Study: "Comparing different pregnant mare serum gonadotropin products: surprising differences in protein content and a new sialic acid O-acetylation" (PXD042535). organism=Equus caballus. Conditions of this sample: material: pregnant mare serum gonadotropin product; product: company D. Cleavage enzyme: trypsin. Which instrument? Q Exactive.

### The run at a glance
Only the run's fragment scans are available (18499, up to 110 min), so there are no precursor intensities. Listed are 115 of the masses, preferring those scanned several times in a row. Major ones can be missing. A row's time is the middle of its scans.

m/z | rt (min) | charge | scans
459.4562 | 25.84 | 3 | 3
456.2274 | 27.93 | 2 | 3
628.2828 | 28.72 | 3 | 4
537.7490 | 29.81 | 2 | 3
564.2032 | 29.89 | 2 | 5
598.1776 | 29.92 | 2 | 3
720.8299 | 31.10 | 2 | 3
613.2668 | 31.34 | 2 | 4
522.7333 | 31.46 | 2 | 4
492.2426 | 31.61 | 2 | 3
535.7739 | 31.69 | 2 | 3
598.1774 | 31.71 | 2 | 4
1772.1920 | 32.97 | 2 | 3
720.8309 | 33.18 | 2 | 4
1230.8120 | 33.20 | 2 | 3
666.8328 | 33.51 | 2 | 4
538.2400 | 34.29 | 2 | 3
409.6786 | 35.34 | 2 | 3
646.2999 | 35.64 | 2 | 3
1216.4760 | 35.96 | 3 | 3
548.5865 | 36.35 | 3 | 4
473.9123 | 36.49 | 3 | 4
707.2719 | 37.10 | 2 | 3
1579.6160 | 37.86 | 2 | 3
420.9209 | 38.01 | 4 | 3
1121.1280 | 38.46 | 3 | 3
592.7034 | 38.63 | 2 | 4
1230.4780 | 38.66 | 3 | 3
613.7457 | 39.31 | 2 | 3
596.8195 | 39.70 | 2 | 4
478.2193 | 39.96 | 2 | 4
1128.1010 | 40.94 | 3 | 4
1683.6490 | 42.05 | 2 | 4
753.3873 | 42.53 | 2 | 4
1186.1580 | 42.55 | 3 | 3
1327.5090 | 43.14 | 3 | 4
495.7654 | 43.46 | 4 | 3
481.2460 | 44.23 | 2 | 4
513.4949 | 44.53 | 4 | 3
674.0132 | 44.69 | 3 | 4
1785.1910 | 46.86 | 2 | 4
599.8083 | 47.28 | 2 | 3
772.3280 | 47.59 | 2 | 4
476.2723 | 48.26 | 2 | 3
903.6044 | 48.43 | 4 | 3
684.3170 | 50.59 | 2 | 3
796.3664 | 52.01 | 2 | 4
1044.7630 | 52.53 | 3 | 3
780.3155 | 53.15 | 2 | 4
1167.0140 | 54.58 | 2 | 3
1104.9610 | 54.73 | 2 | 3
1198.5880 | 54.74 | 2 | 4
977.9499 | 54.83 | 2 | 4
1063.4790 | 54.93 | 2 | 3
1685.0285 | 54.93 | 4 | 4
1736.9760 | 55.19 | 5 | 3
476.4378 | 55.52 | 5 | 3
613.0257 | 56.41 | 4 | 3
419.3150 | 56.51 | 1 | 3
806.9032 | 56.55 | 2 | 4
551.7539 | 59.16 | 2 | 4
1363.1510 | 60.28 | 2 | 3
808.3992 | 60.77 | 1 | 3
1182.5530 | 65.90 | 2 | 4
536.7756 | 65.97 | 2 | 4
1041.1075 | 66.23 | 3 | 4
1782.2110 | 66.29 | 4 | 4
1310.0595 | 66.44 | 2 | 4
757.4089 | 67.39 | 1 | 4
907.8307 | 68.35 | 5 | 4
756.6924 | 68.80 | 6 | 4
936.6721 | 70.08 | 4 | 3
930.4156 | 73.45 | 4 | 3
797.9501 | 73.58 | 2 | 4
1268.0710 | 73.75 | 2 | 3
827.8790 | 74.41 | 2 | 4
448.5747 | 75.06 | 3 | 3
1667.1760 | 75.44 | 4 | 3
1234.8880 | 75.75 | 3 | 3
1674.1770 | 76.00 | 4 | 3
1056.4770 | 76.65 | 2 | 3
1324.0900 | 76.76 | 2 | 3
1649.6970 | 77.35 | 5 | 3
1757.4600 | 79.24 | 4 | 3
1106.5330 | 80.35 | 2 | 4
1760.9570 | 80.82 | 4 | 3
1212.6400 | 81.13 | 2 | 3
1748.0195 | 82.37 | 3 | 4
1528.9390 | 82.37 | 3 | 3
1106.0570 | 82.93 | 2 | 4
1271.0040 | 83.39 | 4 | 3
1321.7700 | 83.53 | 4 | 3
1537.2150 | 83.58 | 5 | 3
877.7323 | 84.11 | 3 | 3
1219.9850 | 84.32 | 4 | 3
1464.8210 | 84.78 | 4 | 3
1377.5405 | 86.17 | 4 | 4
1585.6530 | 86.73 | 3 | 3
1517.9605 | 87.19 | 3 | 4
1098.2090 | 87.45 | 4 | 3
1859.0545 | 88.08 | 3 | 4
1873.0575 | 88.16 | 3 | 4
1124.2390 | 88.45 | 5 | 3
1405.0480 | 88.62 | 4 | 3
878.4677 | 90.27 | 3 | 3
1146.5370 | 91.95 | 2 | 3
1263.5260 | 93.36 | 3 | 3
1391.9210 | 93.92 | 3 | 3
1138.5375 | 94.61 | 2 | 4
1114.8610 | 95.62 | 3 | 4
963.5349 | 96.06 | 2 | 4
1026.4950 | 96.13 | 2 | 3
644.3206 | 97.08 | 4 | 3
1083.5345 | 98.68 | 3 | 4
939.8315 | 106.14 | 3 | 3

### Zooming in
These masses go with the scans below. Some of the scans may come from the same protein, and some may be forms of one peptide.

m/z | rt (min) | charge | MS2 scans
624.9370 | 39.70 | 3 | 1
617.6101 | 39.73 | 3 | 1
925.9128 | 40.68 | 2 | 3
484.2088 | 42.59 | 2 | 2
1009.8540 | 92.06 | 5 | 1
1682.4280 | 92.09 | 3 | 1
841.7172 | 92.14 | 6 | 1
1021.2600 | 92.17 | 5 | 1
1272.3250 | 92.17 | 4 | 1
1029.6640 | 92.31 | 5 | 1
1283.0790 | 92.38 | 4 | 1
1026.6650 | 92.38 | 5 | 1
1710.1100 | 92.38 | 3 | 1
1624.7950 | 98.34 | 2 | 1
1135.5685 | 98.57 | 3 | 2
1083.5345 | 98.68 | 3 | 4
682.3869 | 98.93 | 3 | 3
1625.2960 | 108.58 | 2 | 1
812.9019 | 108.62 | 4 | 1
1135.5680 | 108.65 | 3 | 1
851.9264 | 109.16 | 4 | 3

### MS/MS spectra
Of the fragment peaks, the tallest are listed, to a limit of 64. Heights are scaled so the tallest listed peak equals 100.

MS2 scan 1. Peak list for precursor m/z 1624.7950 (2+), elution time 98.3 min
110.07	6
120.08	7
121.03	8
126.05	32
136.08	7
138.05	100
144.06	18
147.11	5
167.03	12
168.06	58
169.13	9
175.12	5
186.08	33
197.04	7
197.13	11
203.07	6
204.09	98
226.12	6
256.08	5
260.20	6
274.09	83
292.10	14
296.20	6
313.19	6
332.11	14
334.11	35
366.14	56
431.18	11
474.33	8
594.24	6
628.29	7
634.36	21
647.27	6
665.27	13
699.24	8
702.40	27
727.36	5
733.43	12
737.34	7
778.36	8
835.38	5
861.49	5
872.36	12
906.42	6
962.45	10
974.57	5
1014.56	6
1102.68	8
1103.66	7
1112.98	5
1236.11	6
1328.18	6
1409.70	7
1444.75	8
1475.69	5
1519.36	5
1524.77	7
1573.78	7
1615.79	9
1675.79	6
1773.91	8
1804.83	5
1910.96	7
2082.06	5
Peak labels:
147.11 → y1 +K
260.20 → y2 +L
474.33 → y4 +TL
634.36 → y5 +C[Carbamidomethyl]
733.43 → y6 +V
861.49 → y7 +Q
974.57 → y8 +L
1444.75 → y12
1573.78 → y13 +E
1773.91 → y15 +TV
1910.96 → y16 +H
1236.11 → y22^2+
1328.18 → y24^2+ +AL
1409.70 → y25^2+ +Y
203.07 → b2 +SD
332.11 → b3 +E
431.18 → b4 +V
594.24 → b5 +Y
665.27 → b6 +A
778.36 → b7 +L
835.38 → b8 +G
906.42 → b9 +A
1475.69 → b14
1675.79 → b16 +TV
1804.83 → b17 +E
647.27 → b6-H2O
1615.79 → precursor-H2O^2+
313.19 → int(ALGA)
110.07 → immonium H
120.08 → immonium F
136.08 → immonium Y
Hits:
1. SDEVYALGAFDGLHTVEGSYYLQVC[Carbamidomethyl]TLLK - 99%
Protein: Pantetheinase (VNN1, F6Z129)

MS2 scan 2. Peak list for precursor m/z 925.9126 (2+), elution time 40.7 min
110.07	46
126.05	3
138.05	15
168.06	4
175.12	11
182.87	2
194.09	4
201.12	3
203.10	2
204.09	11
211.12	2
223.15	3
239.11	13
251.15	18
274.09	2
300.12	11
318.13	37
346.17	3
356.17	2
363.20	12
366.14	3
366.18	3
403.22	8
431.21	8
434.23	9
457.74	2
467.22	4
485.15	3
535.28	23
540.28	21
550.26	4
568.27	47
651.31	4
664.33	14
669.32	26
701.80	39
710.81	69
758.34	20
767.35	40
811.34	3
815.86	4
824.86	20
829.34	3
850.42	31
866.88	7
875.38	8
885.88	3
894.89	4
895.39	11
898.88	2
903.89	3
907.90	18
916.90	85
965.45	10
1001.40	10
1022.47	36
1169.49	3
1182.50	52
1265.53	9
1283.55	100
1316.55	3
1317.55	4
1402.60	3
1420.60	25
Peak labels:
175.12 → y1 +R
363.20 → y3 +ST
434.23 → y4 +A
535.28 → y5 +T
664.33 → y6 +E
850.42 → y8 +SV
965.45 → y9 +D
1022.47 → y10 +G
1182.50 → y11 +C[Carbamidomethyl]
1283.55 → y12 +T
1420.60 → y13 +H
710.81 → y13^2+
767.35 → y14^2+ +L
824.86 → y15^2+ +D
875.38 → y16^2+ +T
203.10 → b2 +TT
318.13 → b3 +D
431.21 → b4 +L
568.27 → b5 +H
669.32 → b6 +T
829.34 → b7 +C[Carbamidomethyl]
1001.40 → b9 +GD
1316.55 → b12 +SVE
346.17 → y3-NH3
1265.53 → y12-H2O
1402.60 → y13-H2O
701.80 → y13-H2O^2+
758.34 → y14-H2O^2+
815.86 → y15-H2O^2+
300.12 → b3-H2O
550.26 → b5-H2O
651.31 → b6-H2O
811.34 → b7-H2O
1169.49 → b11-H2O
403.22 → a4
540.28 → a5
916.90 → precursor-H2O^2+
211.12 → int(HT-CO)
223.15 → int(LH-CO)
239.11 → int(HT)
251.15 → int(LH)
366.18 → int(DLH)
467.22 → int(TDLH)
110.07 → immonium H
1317.55 → b12 iso1
Hits:
1. TTDLHTC[Carbamidomethyl]GDSVETASTR - 99%
Protein: Pantetheinase (VNN1, F6Z129)

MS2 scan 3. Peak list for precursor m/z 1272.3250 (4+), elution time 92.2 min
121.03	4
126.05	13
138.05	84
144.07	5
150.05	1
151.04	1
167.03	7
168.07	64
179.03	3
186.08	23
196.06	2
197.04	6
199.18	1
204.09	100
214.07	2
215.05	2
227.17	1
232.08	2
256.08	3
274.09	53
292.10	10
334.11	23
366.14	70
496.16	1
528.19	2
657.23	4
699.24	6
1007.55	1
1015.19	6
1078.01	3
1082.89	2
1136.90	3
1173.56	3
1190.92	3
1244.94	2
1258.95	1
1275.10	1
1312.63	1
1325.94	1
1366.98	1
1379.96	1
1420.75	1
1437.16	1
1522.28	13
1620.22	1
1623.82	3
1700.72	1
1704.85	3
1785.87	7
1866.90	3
Peak labels: no assignments
Hits: no reliable match

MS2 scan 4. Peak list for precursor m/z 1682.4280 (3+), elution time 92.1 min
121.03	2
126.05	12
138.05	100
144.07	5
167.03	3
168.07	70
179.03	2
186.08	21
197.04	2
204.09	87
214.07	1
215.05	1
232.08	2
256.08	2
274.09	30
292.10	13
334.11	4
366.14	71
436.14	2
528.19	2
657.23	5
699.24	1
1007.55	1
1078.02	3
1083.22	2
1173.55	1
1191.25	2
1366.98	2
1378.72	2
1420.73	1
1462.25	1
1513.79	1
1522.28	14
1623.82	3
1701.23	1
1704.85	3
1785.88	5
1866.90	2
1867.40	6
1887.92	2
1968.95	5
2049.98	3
Peak labels: no assignments
Hits: no reliable match

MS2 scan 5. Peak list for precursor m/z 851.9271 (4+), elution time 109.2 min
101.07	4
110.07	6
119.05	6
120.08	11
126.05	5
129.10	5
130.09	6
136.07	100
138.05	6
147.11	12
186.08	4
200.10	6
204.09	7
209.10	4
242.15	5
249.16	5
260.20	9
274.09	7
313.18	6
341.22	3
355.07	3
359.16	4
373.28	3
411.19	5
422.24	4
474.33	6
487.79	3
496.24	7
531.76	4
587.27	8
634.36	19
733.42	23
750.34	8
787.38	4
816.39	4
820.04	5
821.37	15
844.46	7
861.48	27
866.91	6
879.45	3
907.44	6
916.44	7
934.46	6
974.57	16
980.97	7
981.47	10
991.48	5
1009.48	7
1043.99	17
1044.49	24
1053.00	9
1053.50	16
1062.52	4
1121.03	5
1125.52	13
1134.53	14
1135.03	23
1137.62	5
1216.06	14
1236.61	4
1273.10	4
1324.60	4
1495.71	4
Relative to scan 1, the neutral mass is about 156.10 Da heavier. Shared peaks include scan 1's y1, y2, y4, y5, y6, y7 and y8. Moved by the same mass: scan 1's b2 to 359.16 (b3 here), b4 to 587.27 (b5 here), b5 to 750.34 (b6 here), b6 to 821.37 (b7 here), b7 to 934.46 (b8 here).
Peak labels:
147.11 → y1 +K
260.20 → y2 +L
373.28 → y3 +L
474.33 → y4 +T
634.36 → y5 +C[Carbamidomethyl]
733.42 → y6 +V
861.48 → y7 +Q
974.57 → y8 +L
487.79 → y8^2+
1137.62 → y9 +Y
359.16 → b3 +RSD
587.27 → b5 +EV
750.34 → b6 +Y
821.37 → b7 +A
411.19 → b7^2+
934.46 → b8 +L
991.48 → b9 +G
496.24 → b9^2+
1062.52 → b10 +A
531.76 → b10^2+
1324.60 → b12 +FD
816.39 → b15^2+ +GLH
866.91 → b16^2+ +T
916.44 → b17^2+ +V
980.97 → b18^2+ +E
1009.48 → b19^2+ +G
1053.00 → b20^2+ +S
1134.53 → b21^2+ +Y
1216.06 → b22^2+ +Y
129.10 → y1-H2O
130.09 → y1-NH3
844.46 → y7-NH3
422.24 → y7-H2O^2+
907.44 → b17-H2O^2+
1043.99 → b20-H2O^2+
1125.52 → b21-H2O^2+
242.15 → int(LQ)
313.18 → int(ALGA)
341.22 → int(LQV)
101.07 → immonium Q
110.07 → immonium H
120.08 → immonium F
136.07 → immonium Y
981.47 → b18^2+ iso1
1044.49 → b20-H2O^2+ iso1
1053.50 → b20^2+ iso1
1135.03 → b21^2+ iso1
Hits:
1. RSDEVYALGAFDGLHTVEGSYYLQVC[Carbamidomethyl]TLLK - 99%
Protein: Pantetheinase (VNN1, F6Z129)

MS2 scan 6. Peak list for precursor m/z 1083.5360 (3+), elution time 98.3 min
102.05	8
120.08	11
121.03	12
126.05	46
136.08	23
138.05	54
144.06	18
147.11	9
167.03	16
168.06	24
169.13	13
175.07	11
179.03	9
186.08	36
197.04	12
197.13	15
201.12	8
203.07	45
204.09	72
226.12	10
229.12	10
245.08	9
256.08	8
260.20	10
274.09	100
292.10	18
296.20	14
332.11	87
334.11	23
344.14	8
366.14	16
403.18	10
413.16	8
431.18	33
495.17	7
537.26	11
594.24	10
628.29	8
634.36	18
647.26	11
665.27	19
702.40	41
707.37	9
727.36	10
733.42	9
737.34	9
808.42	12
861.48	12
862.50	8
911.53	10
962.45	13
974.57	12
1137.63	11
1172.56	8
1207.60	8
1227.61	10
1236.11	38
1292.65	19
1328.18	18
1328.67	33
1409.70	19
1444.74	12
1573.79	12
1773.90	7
The same neutral mass as scan 1, in a different charge state and at about the same time. Shared peaks include scan 1's y7, y8, y12, y13, y15, y22^2+, y24^2+ and y25^2+.
Peak labels:
147.11 → y1 +K
260.20 → y2 +L
634.36 → y5 +C[Carbamidomethyl]TL
733.42 → y6 +V
861.48 → y7 +Q
974.57 → y8 +L
1137.63 → y9 +Y
1444.74 → y12 +GSY
1573.79 → y13 +E
1773.90 → y15 +TV
1207.60 → y21^2+
1236.11 → y22^2+ +G
1292.65 → y23^2+ +L
1328.18 → y24^2+ +A
1409.70 → y25^2+ +Y
203.07 → b2 +SD
332.11 → b3 +E
431.18 → b4 +V
594.24 → b5 +Y
665.27 → b6 +A
1227.61 → y22-NH3^2+
413.16 → b4-H2O
647.26 → b6-H2O
175.07 → a2
403.18 → a4
344.14 → int(DEV)
102.05 → immonium E
120.08 → immonium F
136.08 → immonium Y
1328.67 → y24^2+ iso1
Hits:
1. SDEVYALGAFDGLHTVEGSYYLQVC[Carbamidomethyl]TLLK - 99%
Protein: Pantetheinase (VNN1, F6Z129)

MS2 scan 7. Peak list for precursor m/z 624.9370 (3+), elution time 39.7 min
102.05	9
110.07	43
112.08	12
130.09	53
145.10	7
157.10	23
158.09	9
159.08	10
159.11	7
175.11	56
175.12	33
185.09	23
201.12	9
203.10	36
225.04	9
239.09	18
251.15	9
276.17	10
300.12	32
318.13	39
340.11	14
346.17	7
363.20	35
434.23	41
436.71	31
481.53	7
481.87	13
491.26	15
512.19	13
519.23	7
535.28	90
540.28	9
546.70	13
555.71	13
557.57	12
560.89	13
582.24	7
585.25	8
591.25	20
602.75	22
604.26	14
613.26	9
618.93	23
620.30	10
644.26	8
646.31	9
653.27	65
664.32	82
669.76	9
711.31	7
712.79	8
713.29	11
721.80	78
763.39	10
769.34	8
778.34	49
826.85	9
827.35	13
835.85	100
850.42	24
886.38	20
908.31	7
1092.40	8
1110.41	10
Compared with scan 2, this peptide measures about 21.98 Da heavier. Shared peaks include scan 2's b2, b3, y1, y3, y4, y5, y6 and y8. Moved by the same mass, divided by the ion's charge: that scan's y13^2+ to 721.80, y14^2+ to 778.34, y15^2+ to 835.85.
Peak labels:
175.12 → y1 +R
276.17 → y2 +T
363.20 → y3 +S
434.23 → y4 +A
535.28 → y5 +T
664.32 → y6 +E
763.39 → y7 +V
850.42 → y8 +S
602.75 → y11^2+ +C[Carbamidomethyl]GD[Cation:Na]
653.27 → y12^2+ +T
721.80 → y13^2+ +H
778.34 → y14^2+ +L
519.23 → y14^3+
835.85 → y15^2+ +D
557.57 → y15^3+
591.25 → y16^3+ +T
203.10 → b2 +TT
318.13 → b3 +D
886.38 → b8
512.19 → b9^2+ +D[Cation:Na]
1110.41 → b10 +S
555.71 → b10^2+
669.76 → b12^2+ +VE
158.09 → y1-NH3
346.17 → y3-NH3
646.31 → y6-H2O
644.26 → y12-H2O^2+
712.79 → y13-H2O^2+
713.29 → y13-NH3^2+
769.34 → y14-H2O^2+
826.85 → y15-H2O^2+
185.09 → b2-H2O
300.12 → b3-H2O
1092.40 → b10-H2O
546.70 → b10-H2O^2+
175.11 → a2
618.93 → precursor-H2O^3+
159.08 → int(AS)
251.15 → int(LH)
102.05 → immonium E
110.07 → immonium H
827.35 → y15-H2O^2+ iso1
Hits:
1. TTDLHTC[Carbamidomethyl]GDSVETASTR with a sodium ion in place of a proton (+21.982 Da) (unlocalised) - 90%
Protein: Pantetheinase (VNN1, F6Z129)

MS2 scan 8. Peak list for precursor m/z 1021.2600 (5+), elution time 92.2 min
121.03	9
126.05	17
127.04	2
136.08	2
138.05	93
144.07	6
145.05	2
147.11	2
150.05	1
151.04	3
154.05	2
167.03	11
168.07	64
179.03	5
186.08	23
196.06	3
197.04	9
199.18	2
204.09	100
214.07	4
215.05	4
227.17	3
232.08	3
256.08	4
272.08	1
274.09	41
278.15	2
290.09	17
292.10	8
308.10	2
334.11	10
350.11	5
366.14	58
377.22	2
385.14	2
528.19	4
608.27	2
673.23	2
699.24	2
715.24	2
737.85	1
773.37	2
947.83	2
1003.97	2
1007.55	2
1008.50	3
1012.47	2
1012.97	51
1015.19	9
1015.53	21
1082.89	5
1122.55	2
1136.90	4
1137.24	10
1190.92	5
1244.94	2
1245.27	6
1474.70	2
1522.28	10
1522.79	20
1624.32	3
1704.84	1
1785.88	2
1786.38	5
Peak labels: no assignments
Hits: unknown

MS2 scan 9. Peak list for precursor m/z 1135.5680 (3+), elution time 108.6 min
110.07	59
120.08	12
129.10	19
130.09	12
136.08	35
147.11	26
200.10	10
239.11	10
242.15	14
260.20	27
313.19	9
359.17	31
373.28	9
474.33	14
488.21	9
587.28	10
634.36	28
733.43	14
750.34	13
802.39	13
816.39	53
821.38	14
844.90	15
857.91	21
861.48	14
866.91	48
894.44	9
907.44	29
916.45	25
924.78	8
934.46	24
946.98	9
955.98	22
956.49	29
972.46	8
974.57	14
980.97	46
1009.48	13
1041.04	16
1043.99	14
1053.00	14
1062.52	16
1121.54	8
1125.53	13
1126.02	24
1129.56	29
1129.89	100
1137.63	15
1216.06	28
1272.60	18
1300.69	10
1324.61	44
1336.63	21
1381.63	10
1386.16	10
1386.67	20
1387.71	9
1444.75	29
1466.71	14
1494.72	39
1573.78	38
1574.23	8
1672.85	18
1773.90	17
The same neutral mass as scan 5, in a different charge state. The peaks in common include that scan's y2, y3, y4, y5, y6, y7, y8 and y9.
Peak labels:
147.11 → y1 +K
260.20 → y2 +L
373.28 → y3 +L
474.33 → y4 +T
634.36 → y5 +C[Carbamidomethyl]
733.43 → y6 +V
861.48 → y7 +Q
974.57 → y8 +L
1137.63 → y9 +Y
1300.69 → y10 +Y
1387.71 → y11 +S
1444.75 → y12 +G
1573.78 → y13 +E
1672.85 → y14 +V
1773.90 → y15 +T
955.98 → y16^2+ +H
1041.04 → y18^2+ +GL
359.17 → b3 +RSD
488.21 → b4 +E
587.28 → b5 +V
750.34 → b6 +Y
821.38 → b7 +A
934.46 → b8 +L
1062.52 → b10 +GA
1324.61 → b12 +FD
1381.63 → b13 +G
1494.72 → b14 +L
816.39 → b15^2+ +H
866.91 → b16^2+ +T
916.45 → b17^2+ +V
980.97 → b18^2+ +E
1009.48 → b19^2+ +G
1053.00 → b20^2+ +S
1216.06 → b22^2+ +YY
1272.60 → b23^2+ +L
1336.63 → b24^2+ +Q
1386.16 → b25^2+ +V
129.10 → y1-H2O
130.09 → y1-NH3
946.98 → y16-H2O^2+
857.91 → b16-H2O^2+
907.44 → b17-H2O^2+
972.46 → b18-NH3^2+
1043.99 → b20-H2O^2+
1125.53 → b21-H2O^2+
1126.02 → b21-NH3^2+
1466.71 → a14
1129.56 → precursor-H2O^3+
1129.89 → precursor-NH3^3+
239.11 → int(HT)
242.15 → int(LQ)
313.19 → int(ALGA)
110.07 → immonium H
120.08 → immonium F
136.08 → immonium Y
956.49 → y16^2+ iso1
1386.67 → b25^2+ iso1
Hits:
1. RSDEVYALGAFDGLHTVEGSYYLQVC[Carbamidomethyl]TLLK - 99%
Protein: Pantetheinase (VNN1, F6Z129)

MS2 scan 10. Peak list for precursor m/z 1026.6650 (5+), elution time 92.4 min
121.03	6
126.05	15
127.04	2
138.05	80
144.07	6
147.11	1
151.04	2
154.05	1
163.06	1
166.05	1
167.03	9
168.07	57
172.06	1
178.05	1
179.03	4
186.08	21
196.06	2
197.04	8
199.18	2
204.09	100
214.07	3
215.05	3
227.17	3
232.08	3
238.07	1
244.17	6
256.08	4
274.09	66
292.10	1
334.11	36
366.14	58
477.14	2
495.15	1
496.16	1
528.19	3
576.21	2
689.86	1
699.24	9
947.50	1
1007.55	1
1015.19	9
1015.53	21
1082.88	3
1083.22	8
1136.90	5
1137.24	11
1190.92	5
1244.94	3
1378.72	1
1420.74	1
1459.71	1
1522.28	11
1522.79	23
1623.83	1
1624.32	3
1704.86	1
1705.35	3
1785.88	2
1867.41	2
Peak labels: no assignments
Hits: not identified

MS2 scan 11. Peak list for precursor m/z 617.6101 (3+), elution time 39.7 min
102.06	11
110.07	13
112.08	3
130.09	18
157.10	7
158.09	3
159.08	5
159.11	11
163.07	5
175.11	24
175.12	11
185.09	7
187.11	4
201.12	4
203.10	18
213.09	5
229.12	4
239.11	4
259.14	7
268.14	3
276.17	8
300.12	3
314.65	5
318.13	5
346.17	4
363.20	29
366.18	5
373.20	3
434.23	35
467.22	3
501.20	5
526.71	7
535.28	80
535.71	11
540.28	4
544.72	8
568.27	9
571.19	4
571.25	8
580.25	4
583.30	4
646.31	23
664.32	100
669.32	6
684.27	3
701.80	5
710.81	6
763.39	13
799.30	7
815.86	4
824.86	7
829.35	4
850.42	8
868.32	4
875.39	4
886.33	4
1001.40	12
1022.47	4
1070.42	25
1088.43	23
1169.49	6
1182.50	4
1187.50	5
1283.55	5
Same neutral mass as scan 2, in a different charge state. The peaks in common include that scan's y6, y8, y10, y11, y12, y13^2+, y15^2+ and y16^2+.
Peak labels:
175.12 → y1 +R
276.17 → y2 +T
363.20 → y3 +S
434.23 → y4 +A
535.28 → y5 +T
268.14 → y5^2+
664.32 → y6 +E
763.39 → y7 +V
850.42 → y8 +S
1022.47 → y10 +GD
1182.50 → y11 +C[Carbamidomethyl]
1283.55 → y12 +T
710.81 → y13^2+ +H
824.86 → y15^2+ +DL
875.39 → y16^2+ +T
203.10 → b2 +TT
318.13 → b3 +D
568.27 → b5 +LH
669.32 → b6 +T
829.35 → b7 +C[Carbamidomethyl]
1001.40 → b9 +GD
501.20 → b9^2+
1088.43 → b10 +S
544.72 → b10^2+
1187.50 → b11 +V
158.09 → y1-NH3
259.14 → y2-NH3
346.17 → y3-NH3
646.31 → y6-H2O
373.20 → y7-H2O^2+
701.80 → y13-H2O^2+
815.86 → y15-H2O^2+
185.09 → b2-H2O
300.12 → b3-H2O
1070.42 → b10-H2O
535.71 → b10-H2O^2+
1169.49 → b11-H2O
175.11 → a2
540.28 → a5
159.08 → int(AS)
159.11 → int(SV-CO)
187.11 → int(SV)
201.12 → int(DL-CO)
229.12 → int(DL)
239.11 → int(HT)
366.18 → int(DLH)
467.22 → int(TDLH)
102.06 → immonium E
110.07 → immonium H
Hits:
1. TTDLHTC[Carbamidomethyl]GDSVETASTR - 99%
Protein: Pantetheinase (VNN1, F6Z129)

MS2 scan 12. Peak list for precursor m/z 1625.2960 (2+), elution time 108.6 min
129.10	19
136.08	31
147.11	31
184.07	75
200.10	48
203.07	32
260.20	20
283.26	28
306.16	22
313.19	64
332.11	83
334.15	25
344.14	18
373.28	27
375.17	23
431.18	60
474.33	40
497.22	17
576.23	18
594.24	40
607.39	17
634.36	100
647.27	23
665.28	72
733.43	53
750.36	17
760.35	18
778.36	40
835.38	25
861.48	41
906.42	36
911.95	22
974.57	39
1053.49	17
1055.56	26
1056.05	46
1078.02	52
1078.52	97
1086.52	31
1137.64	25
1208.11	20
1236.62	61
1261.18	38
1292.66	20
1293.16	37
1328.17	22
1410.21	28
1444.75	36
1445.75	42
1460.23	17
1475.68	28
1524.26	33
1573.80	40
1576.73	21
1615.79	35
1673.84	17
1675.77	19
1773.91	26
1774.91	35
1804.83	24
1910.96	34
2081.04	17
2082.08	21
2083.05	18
Peak labels:
147.11 → y1 +K
260.20 → y2 +L
373.28 → y3 +L
474.33 → y4 +T
634.36 → y5 +C[Carbamidomethyl]
733.43 → y6 +V
861.48 → y7 +Q
974.57 → y8 +L
1137.64 → y9 +Y
1444.75 → y12 +GSY
1573.80 → y13 +E
1773.91 → y15 +TV
1910.96 → y16 +H
1292.66 → y23^2+
1328.17 → y24^2+ +A
203.07 → b2 +SD
332.11 → b3 +E
431.18 → b4 +V
594.24 → b5 +Y
665.28 → b6 +A
778.36 → b7 +L
835.38 → b8 +G
906.42 → b9 +A
1053.49 → b10 +F
1475.68 → b14
1576.73 → b15 +T
1804.83 → b17 +VE
129.10 → y1-H2O
576.23 → b5-H2O
647.27 → b6-H2O
760.35 → b7-H2O
750.36 → a7
1615.79 → precursor-H2O^2+
313.19 → int(ALGA)
344.14 → int(DEV)
375.17 → int(C[Carbamidomethyl]TL)
136.08 → immonium Y
1293.16 → y23^2+ iso1
1445.75 → y12 iso1
1774.91 → y15 iso1
Hits:
1. SDEVYALGAFDGLHTVEGSYYLQVC[Carbamidomethyl]TLLK via the M+1 peak - 99%
Protein: Pantetheinase (VNN1, F6Z129)

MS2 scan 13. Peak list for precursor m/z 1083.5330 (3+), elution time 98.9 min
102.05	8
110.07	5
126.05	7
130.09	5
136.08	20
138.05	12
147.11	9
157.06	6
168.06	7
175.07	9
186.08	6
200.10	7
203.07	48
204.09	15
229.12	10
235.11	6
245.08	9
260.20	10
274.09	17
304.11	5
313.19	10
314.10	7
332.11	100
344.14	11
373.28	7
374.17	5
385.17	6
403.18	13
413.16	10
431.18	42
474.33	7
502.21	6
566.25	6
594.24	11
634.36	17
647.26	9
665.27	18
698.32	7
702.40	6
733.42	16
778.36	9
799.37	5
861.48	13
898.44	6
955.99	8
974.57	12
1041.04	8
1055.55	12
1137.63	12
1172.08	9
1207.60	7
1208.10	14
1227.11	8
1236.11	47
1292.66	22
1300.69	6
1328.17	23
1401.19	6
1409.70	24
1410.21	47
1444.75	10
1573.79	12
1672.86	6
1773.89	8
Same neutral mass as scan 1, in a different charge state. The peaks in common include that scan's y7, y8, y12, y13, y15, y22^2+, y24^2+ and y25^2+.
Peak labels:
147.11 → y1 +K
260.20 → y2 +L
373.28 → y3 +L
474.33 → y4 +T
634.36 → y5 +C[Carbamidomethyl]
733.42 → y6 +V
861.48 → y7 +Q
974.57 → y8 +L
1137.63 → y9 +Y
1300.69 → y10 +Y
1444.75 → y12 +GS
1573.79 → y13 +E
1672.86 → y14 +V
1773.89 → y15 +T
955.99 → y16^2+ +H
1041.04 → y18^2+ +GL
1172.08 → y20^2+ +FD
1207.60 → y21^2+ +A
1236.11 → y22^2+ +G
1292.66 → y23^2+ +L
1328.17 → y24^2+ +A
1409.70 → y25^2+ +Y
203.07 → b2 +SD
332.11 → b3 +E
431.18 → b4 +V
594.24 → b5 +Y
665.27 → b6 +A
778.36 → b7 +L
130.09 → y1-NH3
1227.11 → y22-H2O^2+
1401.19 → y25-NH3^2+
314.10 → b3-H2O
413.16 → b4-H2O
647.26 → b6-H2O
175.07 → a2
304.11 → a3
403.18 → a4
566.25 → a5
229.12 → int(EV)
235.11 → int(YA)
245.08 → int(DE)
313.19 → int(ALGA)
344.14 → int(DEV)
102.05 → immonium E
110.07 → immonium H
136.08 → immonium Y
1208.10 → y21^2+ iso1
1410.21 → y25^2+ iso1
Hits:
1. SDEVYALGAFDGLHTVEGSYYLQVC[Carbamidomethyl]TLLK - 99%
Protein: Pantetheinase (VNN1, F6Z129)

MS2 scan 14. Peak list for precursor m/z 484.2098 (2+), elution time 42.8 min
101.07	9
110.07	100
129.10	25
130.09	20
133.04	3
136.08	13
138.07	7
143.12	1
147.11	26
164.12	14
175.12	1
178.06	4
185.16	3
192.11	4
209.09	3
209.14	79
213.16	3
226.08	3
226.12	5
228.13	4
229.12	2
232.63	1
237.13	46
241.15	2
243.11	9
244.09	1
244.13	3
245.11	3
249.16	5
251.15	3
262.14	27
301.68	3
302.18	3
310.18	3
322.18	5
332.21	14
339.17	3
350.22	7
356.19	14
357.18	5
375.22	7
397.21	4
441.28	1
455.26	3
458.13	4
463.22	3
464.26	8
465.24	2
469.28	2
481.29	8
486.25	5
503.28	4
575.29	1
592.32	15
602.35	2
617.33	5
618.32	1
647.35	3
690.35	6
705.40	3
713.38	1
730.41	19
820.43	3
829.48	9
Peak labels:
147.11 → y1 +K
310.18 → y2 +Y
397.21 → y3 +S
647.35 → y5 +HL
458.13 → b3 +C[Carbamidomethyl]C[Carbamidomethyl]H
129.10 → y1-H2O
130.09 → y1-NH3
133.04 → a1
110.07 → immonium H
136.08 → immonium Y
Hits:
1. C[Carbamidomethyl]C[Carbamidomethyl]HLSYK - 60%
2. another sequence or form - 40%
Protein: Pantetheinase (VNN1, F6Z129), if the peptide is right

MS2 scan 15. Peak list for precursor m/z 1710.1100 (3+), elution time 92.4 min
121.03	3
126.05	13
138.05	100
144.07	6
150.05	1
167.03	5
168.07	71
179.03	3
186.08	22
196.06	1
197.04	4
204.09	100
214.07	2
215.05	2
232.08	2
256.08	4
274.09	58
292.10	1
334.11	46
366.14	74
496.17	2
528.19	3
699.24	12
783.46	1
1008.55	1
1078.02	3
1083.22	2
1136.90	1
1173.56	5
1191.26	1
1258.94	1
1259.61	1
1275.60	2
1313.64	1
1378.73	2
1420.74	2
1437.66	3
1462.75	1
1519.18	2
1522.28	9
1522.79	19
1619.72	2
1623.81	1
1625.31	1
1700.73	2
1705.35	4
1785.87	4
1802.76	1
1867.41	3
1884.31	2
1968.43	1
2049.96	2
Peak labels: no assignments
Hits: no confident match

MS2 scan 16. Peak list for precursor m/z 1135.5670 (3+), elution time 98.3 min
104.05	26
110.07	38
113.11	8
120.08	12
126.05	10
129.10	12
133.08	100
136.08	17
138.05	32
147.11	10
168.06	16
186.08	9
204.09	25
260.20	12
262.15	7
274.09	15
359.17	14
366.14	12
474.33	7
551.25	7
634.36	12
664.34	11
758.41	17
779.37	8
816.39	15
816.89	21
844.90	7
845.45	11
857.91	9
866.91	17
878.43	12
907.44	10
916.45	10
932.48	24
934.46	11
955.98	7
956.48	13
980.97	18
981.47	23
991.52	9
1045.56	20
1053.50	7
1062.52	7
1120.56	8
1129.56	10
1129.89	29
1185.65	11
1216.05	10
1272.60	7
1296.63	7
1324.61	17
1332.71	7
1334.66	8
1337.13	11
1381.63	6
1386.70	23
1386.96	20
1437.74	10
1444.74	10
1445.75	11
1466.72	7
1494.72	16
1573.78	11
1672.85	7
The same neutral mass as scan 5, in a different charge state, but 11 min earlier. The peaks in common include that scan's b16^2+, b17^2+, b18^2+, b22^2+, y1, y2, y4 and y5.
Peak labels:
147.11 → y1 +K
260.20 → y2 +L
474.33 → y4 +TL
634.36 → y5 +C[Carbamidomethyl]
1444.74 → y12
1573.78 → y13 +E
1672.85 → y14 +V
955.98 → y16^2+ +HT
359.17 → b3 +RSD
934.46 → b8
1062.52 → b10 +GA
1324.61 → b12 +FD
1381.63 → b13 +G
1494.72 → b14 +L
816.39 → b15^2+ +H
866.91 → b16^2+ +T
916.45 → b17^2+ +V
980.97 → b18^2+ +E
1216.05 → b22^2+
1272.60 → b23^2+ +L
129.10 → y1-H2O
857.91 → b16-H2O^2+
907.44 → b17-H2O^2+
1466.72 → a14
1129.56 → precursor-H2O^3+
1129.89 → precursor-NH3^3+
110.07 → immonium H
120.08 → immonium F
136.08 → immonium Y
816.89 → b15^2+ iso1
956.48 → y16^2+ iso1
981.47 → b18^2+ iso1
1445.75 → y12 iso1
Hits:
1. RSDEVYALGAFDGLHTVEGSYYLQVC[Carbamidomethyl]TLLK - 99%
Protein: Pantetheinase (VNN1, F6Z129)

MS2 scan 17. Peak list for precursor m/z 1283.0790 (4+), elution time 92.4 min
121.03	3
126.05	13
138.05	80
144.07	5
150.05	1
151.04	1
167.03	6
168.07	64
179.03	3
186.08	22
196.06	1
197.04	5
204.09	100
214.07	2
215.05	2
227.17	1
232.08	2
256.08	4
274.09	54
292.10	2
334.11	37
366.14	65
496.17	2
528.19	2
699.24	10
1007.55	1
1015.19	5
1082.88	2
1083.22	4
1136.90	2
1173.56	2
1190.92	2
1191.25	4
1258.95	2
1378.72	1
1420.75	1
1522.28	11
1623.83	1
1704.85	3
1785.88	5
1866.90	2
Peak labels: no assignments
Hits: unidentified

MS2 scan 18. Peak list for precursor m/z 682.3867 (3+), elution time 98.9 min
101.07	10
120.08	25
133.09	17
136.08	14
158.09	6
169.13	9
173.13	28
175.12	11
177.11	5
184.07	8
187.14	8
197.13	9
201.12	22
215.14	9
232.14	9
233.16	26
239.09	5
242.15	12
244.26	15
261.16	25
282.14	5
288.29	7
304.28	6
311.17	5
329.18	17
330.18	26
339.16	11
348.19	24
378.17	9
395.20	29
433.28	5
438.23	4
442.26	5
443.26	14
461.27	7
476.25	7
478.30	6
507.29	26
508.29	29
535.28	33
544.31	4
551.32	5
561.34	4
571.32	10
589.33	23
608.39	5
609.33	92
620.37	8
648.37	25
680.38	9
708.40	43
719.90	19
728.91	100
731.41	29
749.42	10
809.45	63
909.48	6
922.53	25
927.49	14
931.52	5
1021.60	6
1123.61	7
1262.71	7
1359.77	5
Peak labels:
175.12 → y1 +R
232.14 → y2 +G
395.20 → y3 +Y
508.29 → y4 +L
609.33 → y5 +T
708.40 → y6 +V
809.45 → y7 +T
922.53 → y8 +L
1021.60 → y9 +V
1262.71 → y12 +SGP
1359.77 → y13 +P
680.38 → y13^2+
728.91 → y14^2+ +P
261.16 → b2 +LF
348.19 → b3 +S
461.27 → b4 +L
589.33 → b5 +Q
927.49 → b9
1123.61 → b11 +PV
158.09 → y1-NH3
378.17 → y3-NH3
551.32 → y10-NH3^2+
719.90 → y14-H2O^2+
330.18 → b3-H2O
443.26 → b4-H2O
571.32 → b5-H2O
909.48 → b9-H2O
233.16 → a2
433.28 → a4
561.34 → a5
169.13 → int(PV-CO)
173.13 → int(SL-CO)
187.14 → int(LT-CO)
197.13 → int(PV)
201.12 → int(SL)
215.14 → int(LT)
242.15 → int(LQ)
282.14 → int(PPS)
311.17 → int(SLQ-H2O)
329.18 → int(SLQ)
339.16 → int(PPSG)
438.23 → int(PSGPV)
476.25 → int(FSLQ)
535.28 → int(PPSGPV)
101.07 → immonium Q
120.08 → immonium F
136.08 → immonium Y
Hits:
1. LFSLQPPSGPVLTVTLYGR - 99%
Protein: Pantetheinase (VNN1, F6Z129)

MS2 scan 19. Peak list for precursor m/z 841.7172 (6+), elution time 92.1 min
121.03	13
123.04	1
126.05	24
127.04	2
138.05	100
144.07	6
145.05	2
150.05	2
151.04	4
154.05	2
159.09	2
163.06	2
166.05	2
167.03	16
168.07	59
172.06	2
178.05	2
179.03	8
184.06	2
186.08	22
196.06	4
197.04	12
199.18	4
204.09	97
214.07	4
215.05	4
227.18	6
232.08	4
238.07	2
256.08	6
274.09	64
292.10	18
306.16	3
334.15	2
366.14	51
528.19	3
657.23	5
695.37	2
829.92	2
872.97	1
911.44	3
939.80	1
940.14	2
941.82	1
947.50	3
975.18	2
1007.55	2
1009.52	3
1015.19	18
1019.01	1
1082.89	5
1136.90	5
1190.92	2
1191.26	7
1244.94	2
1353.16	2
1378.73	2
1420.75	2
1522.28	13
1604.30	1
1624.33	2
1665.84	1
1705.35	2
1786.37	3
Peak labels:
695.37 → y7
227.18 → b2 +LL
1007.55 → b9
1378.73 → b12 +PHH
872.97 → b16^2+
199.18 → a2
138.05 → HexNAc fragment oxonium
144.07 → HexNAc fragment oxonium
168.07 → HexNAc-2H2O oxonium
186.08 → HexNAc-H2O oxonium
204.09 → HexNAc oxonium
274.09 → NeuAc-H2O oxonium
292.10 → NeuAc oxonium
366.14 → HexHexNAc oxonium
528.19 → Hex2HexNAc oxonium
657.23 → HexHexNAcNeuAc oxonium
947.50 → Y0^3+
1015.19 → Y1^3+
1082.89 → Y2^3+
1136.90 → Y3^3+
1190.92 → Y4^3+
1244.94 → Y5^3+
1420.75 → Y0^2+
1522.28 → Y1^2+
159.09 → immonium W
1191.26 → Y4^3+ iso1
Hits:
1. LLLSQLDSHPHHPAVVN[Glycan:HexNAc4Hex5NeuAc2]WTSFASGVK - 90%
Protein: Pantetheinase (VNN1, F6Z129)

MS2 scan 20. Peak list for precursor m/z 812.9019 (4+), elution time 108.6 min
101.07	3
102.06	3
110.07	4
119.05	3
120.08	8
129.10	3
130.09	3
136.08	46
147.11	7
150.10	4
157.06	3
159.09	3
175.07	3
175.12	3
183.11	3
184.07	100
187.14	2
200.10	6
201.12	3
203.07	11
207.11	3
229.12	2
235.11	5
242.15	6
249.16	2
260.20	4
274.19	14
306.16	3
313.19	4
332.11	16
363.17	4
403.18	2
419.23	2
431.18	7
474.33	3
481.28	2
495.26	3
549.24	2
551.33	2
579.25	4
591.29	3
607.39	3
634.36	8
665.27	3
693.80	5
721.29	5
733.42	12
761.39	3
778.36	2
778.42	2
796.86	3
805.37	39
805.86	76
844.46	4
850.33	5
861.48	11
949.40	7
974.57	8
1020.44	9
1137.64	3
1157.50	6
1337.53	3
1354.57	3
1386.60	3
The same neutral mass as scan 13, in a different charge state, but 10 min later. Recurring here: that scan's y1, y2, y4, y5, y6, y7, y8 and y9.
Peak labels:
147.11 → y1 +K
260.20 → y2 +L
187.14 → y3^2+ +L
474.33 → y4 +T
634.36 → y5 +C[Carbamidomethyl]
733.42 → y6 +V
861.48 → y7 +Q
974.57 → y8 +L
1137.64 → y9 +Y
203.07 → b2 +SD
332.11 → b3 +E
431.18 → b4 +V
665.27 → b6 +YA
778.36 → b7 +L
129.10 → y1-H2O
130.09 → y1-NH3
844.46 → y7-NH3
175.07 → a2
403.18 → a4
242.15 → int(ALG)
313.19 → int(ALGA)
101.07 → immonium Q
102.06 → immonium E
110.07 → immonium H
120.08 → immonium F
136.08 → immonium Y
Hits:
1. SDEVYALGAFDGLHTVEGSYYLQVC[Carbamidomethyl]TLLK - 99%
Protein: Pantetheinase (VNN1, F6Z129)

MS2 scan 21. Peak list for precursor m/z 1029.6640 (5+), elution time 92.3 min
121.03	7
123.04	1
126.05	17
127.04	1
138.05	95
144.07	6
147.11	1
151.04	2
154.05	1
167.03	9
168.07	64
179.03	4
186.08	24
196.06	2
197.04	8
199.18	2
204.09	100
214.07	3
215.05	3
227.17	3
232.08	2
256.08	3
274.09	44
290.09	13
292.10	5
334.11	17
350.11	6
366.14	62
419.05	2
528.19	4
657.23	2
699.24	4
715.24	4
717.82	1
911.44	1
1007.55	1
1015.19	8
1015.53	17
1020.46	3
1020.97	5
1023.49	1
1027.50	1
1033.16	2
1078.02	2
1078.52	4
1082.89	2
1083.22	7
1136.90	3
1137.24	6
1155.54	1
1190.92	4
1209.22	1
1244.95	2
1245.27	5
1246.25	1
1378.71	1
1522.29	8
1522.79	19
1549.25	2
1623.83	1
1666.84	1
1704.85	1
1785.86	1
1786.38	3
Peak labels: no assignments
Hits: no reliable match

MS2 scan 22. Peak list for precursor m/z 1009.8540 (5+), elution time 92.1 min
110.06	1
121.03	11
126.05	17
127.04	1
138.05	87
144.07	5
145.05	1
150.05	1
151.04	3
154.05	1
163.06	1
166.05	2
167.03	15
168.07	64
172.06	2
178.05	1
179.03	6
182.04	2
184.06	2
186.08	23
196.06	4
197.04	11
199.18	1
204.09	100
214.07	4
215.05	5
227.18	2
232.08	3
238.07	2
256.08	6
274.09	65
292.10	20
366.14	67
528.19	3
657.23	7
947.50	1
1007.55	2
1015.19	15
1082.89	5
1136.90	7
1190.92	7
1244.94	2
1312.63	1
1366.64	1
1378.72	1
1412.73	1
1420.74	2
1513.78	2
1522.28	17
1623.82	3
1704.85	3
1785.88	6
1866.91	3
Peak labels: no assignments
Hits: none found

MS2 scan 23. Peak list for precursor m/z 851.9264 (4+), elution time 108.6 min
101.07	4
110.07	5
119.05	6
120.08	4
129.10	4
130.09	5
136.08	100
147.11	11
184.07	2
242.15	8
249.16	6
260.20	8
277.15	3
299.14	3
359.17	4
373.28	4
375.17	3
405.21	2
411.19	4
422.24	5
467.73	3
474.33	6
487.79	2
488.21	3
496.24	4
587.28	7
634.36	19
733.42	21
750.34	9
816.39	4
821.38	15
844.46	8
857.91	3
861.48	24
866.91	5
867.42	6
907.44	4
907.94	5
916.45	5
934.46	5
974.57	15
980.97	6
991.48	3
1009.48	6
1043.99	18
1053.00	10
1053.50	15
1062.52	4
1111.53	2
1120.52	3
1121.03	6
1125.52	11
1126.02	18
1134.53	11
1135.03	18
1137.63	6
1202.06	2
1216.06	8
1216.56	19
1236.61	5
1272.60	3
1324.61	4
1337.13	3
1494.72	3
Same neutral mass as scan 16, in a different charge state, but 10 min later. Shared peaks include that scan's b17^2+, b18^2+, b22^2+, b23^2+, y1, y2, y4 and y5.
Peak labels:
147.11 → y1 +K
260.20 → y2 +L
373.28 → y3 +L
474.33 → y4 +T
634.36 → y5 +C[Carbamidomethyl]
733.42 → y6 +V
861.48 → y7 +Q
974.57 → y8 +L
487.79 → y8^2+
1137.63 → y9 +Y
359.17 → b3 +RSD
488.21 → b4 +E
587.28 → b5 +V
750.34 → b6 +Y
821.38 → b7 +A
411.19 → b7^2+
934.46 → b8 +L
467.73 → b8^2+
991.48 → b9 +G
496.24 → b9^2+
1062.52 → b10 +A
1324.61 → b12 +FD
1494.72 → b14 +GL
816.39 → b15^2+ +H
866.91 → b16^2+ +T
916.45 → b17^2+ +V
980.97 → b18^2+ +E
1009.48 → b19^2+ +G
1053.00 → b20^2+ +S
1134.53 → b21^2+ +Y
1216.06 → b22^2+ +Y
1272.60 → b23^2+ +L
129.10 → y1-H2O
130.09 → y1-NH3
844.46 → y7-NH3
422.24 → y7-H2O^2+
857.91 → b16-H2O^2+
907.44 → b17-H2O^2+
1043.99 → b20-H2O^2+
1125.52 → b21-H2O^2+
1126.02 → b21-NH3^2+
242.15 → int(LQ)
249.16 → int(YL-CO)
277.15 → int(YL)
375.17 → int(C[Carbamidomethyl]TL)
405.21 → int(YLQ)
101.07 → immonium Q
110.07 → immonium H
120.08 → immonium F
136.08 → immonium Y
867.42 → b16^2+ iso1
907.94 → b17-H2O^2+ iso1
1053.50 → b20^2+ iso1
1135.03 → b21^2+ iso1
1216.56 → b22^2+ iso1
Hits:
1. RSDEVYALGAFDGLHTVEGSYYLQVC[Carbamidomethyl]TLLK - 99%
Protein: Pantetheinase (VNN1, F6Z129)

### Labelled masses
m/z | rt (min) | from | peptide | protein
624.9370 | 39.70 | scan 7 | TTDLHTC[Carbamidomethyl]GDSVETASTR with a sodium ion in place of a proton (+21.982 Da); the site is not settled | VNN1
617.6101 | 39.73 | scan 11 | TTDLHTC[Carbamidomethyl]GDSVETASTR | VNN1
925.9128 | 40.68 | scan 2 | TTDLHTC[Carbamidomethyl]GDSVETASTR | VNN1
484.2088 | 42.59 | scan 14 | C[Carbamidomethyl]C[Carbamidomethyl]HLSYK (uncertain) | VNN1, if the peptide is right
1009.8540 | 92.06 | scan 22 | not assigned | -
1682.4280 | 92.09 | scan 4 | not assigned | -
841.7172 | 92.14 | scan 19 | LLLSQLDSHPHHPAVVN[Glycan:HexNAc4Hex5NeuAc2]WTSFASGVK | VNN1
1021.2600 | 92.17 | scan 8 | not assigned | -
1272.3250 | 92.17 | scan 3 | not assigned | -
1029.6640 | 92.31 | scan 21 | not assigned | -
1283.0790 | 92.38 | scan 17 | not assigned | -
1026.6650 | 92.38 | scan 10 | not assigned | -
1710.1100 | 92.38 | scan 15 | not assigned | -
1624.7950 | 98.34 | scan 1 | SDEVYALGAFDGLHTVEGSYYLQVC[Carbamidomethyl]TLLK | VNN1
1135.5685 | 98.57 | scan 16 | RSDEVYALGAFDGLHTVEGSYYLQVC[Carbamidomethyl]TLLK | VNN1
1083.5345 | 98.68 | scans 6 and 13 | SDEVYALGAFDGLHTVEGSYYLQVC[Carbamidomethyl]TLLK | VNN1
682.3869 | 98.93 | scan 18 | LFSLQPPSGPVLTVTLYGR | VNN1
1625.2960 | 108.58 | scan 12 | SDEVYALGAFDGLHTVEGSYYLQVC[Carbamidomethyl]TLLK via the M+1 peak | VNN1
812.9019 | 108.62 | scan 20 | SDEVYALGAFDGLHTVEGSYYLQVC[Carbamidomethyl]TLLK | VNN1
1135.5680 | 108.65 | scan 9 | RSDEVYALGAFDGLHTVEGSYYLQVC[Carbamidomethyl]TLLK | VNN1
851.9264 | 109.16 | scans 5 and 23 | RSDEVYALGAFDGLHTVEGSYYLQVC[Carbamidomethyl]TLLK | VNN1

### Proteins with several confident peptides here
- Scans 1, 2, 5, 6, 7, 9, 11, 12, 13, 16, 18, 19, 20 and 23: 5 peptides of Pantetheinase (VNN1, F6Z129). These scans cover residues 300-325, 374-403, 406-422 and 461-479 of its 516 residues. Scan 14 may belong here too.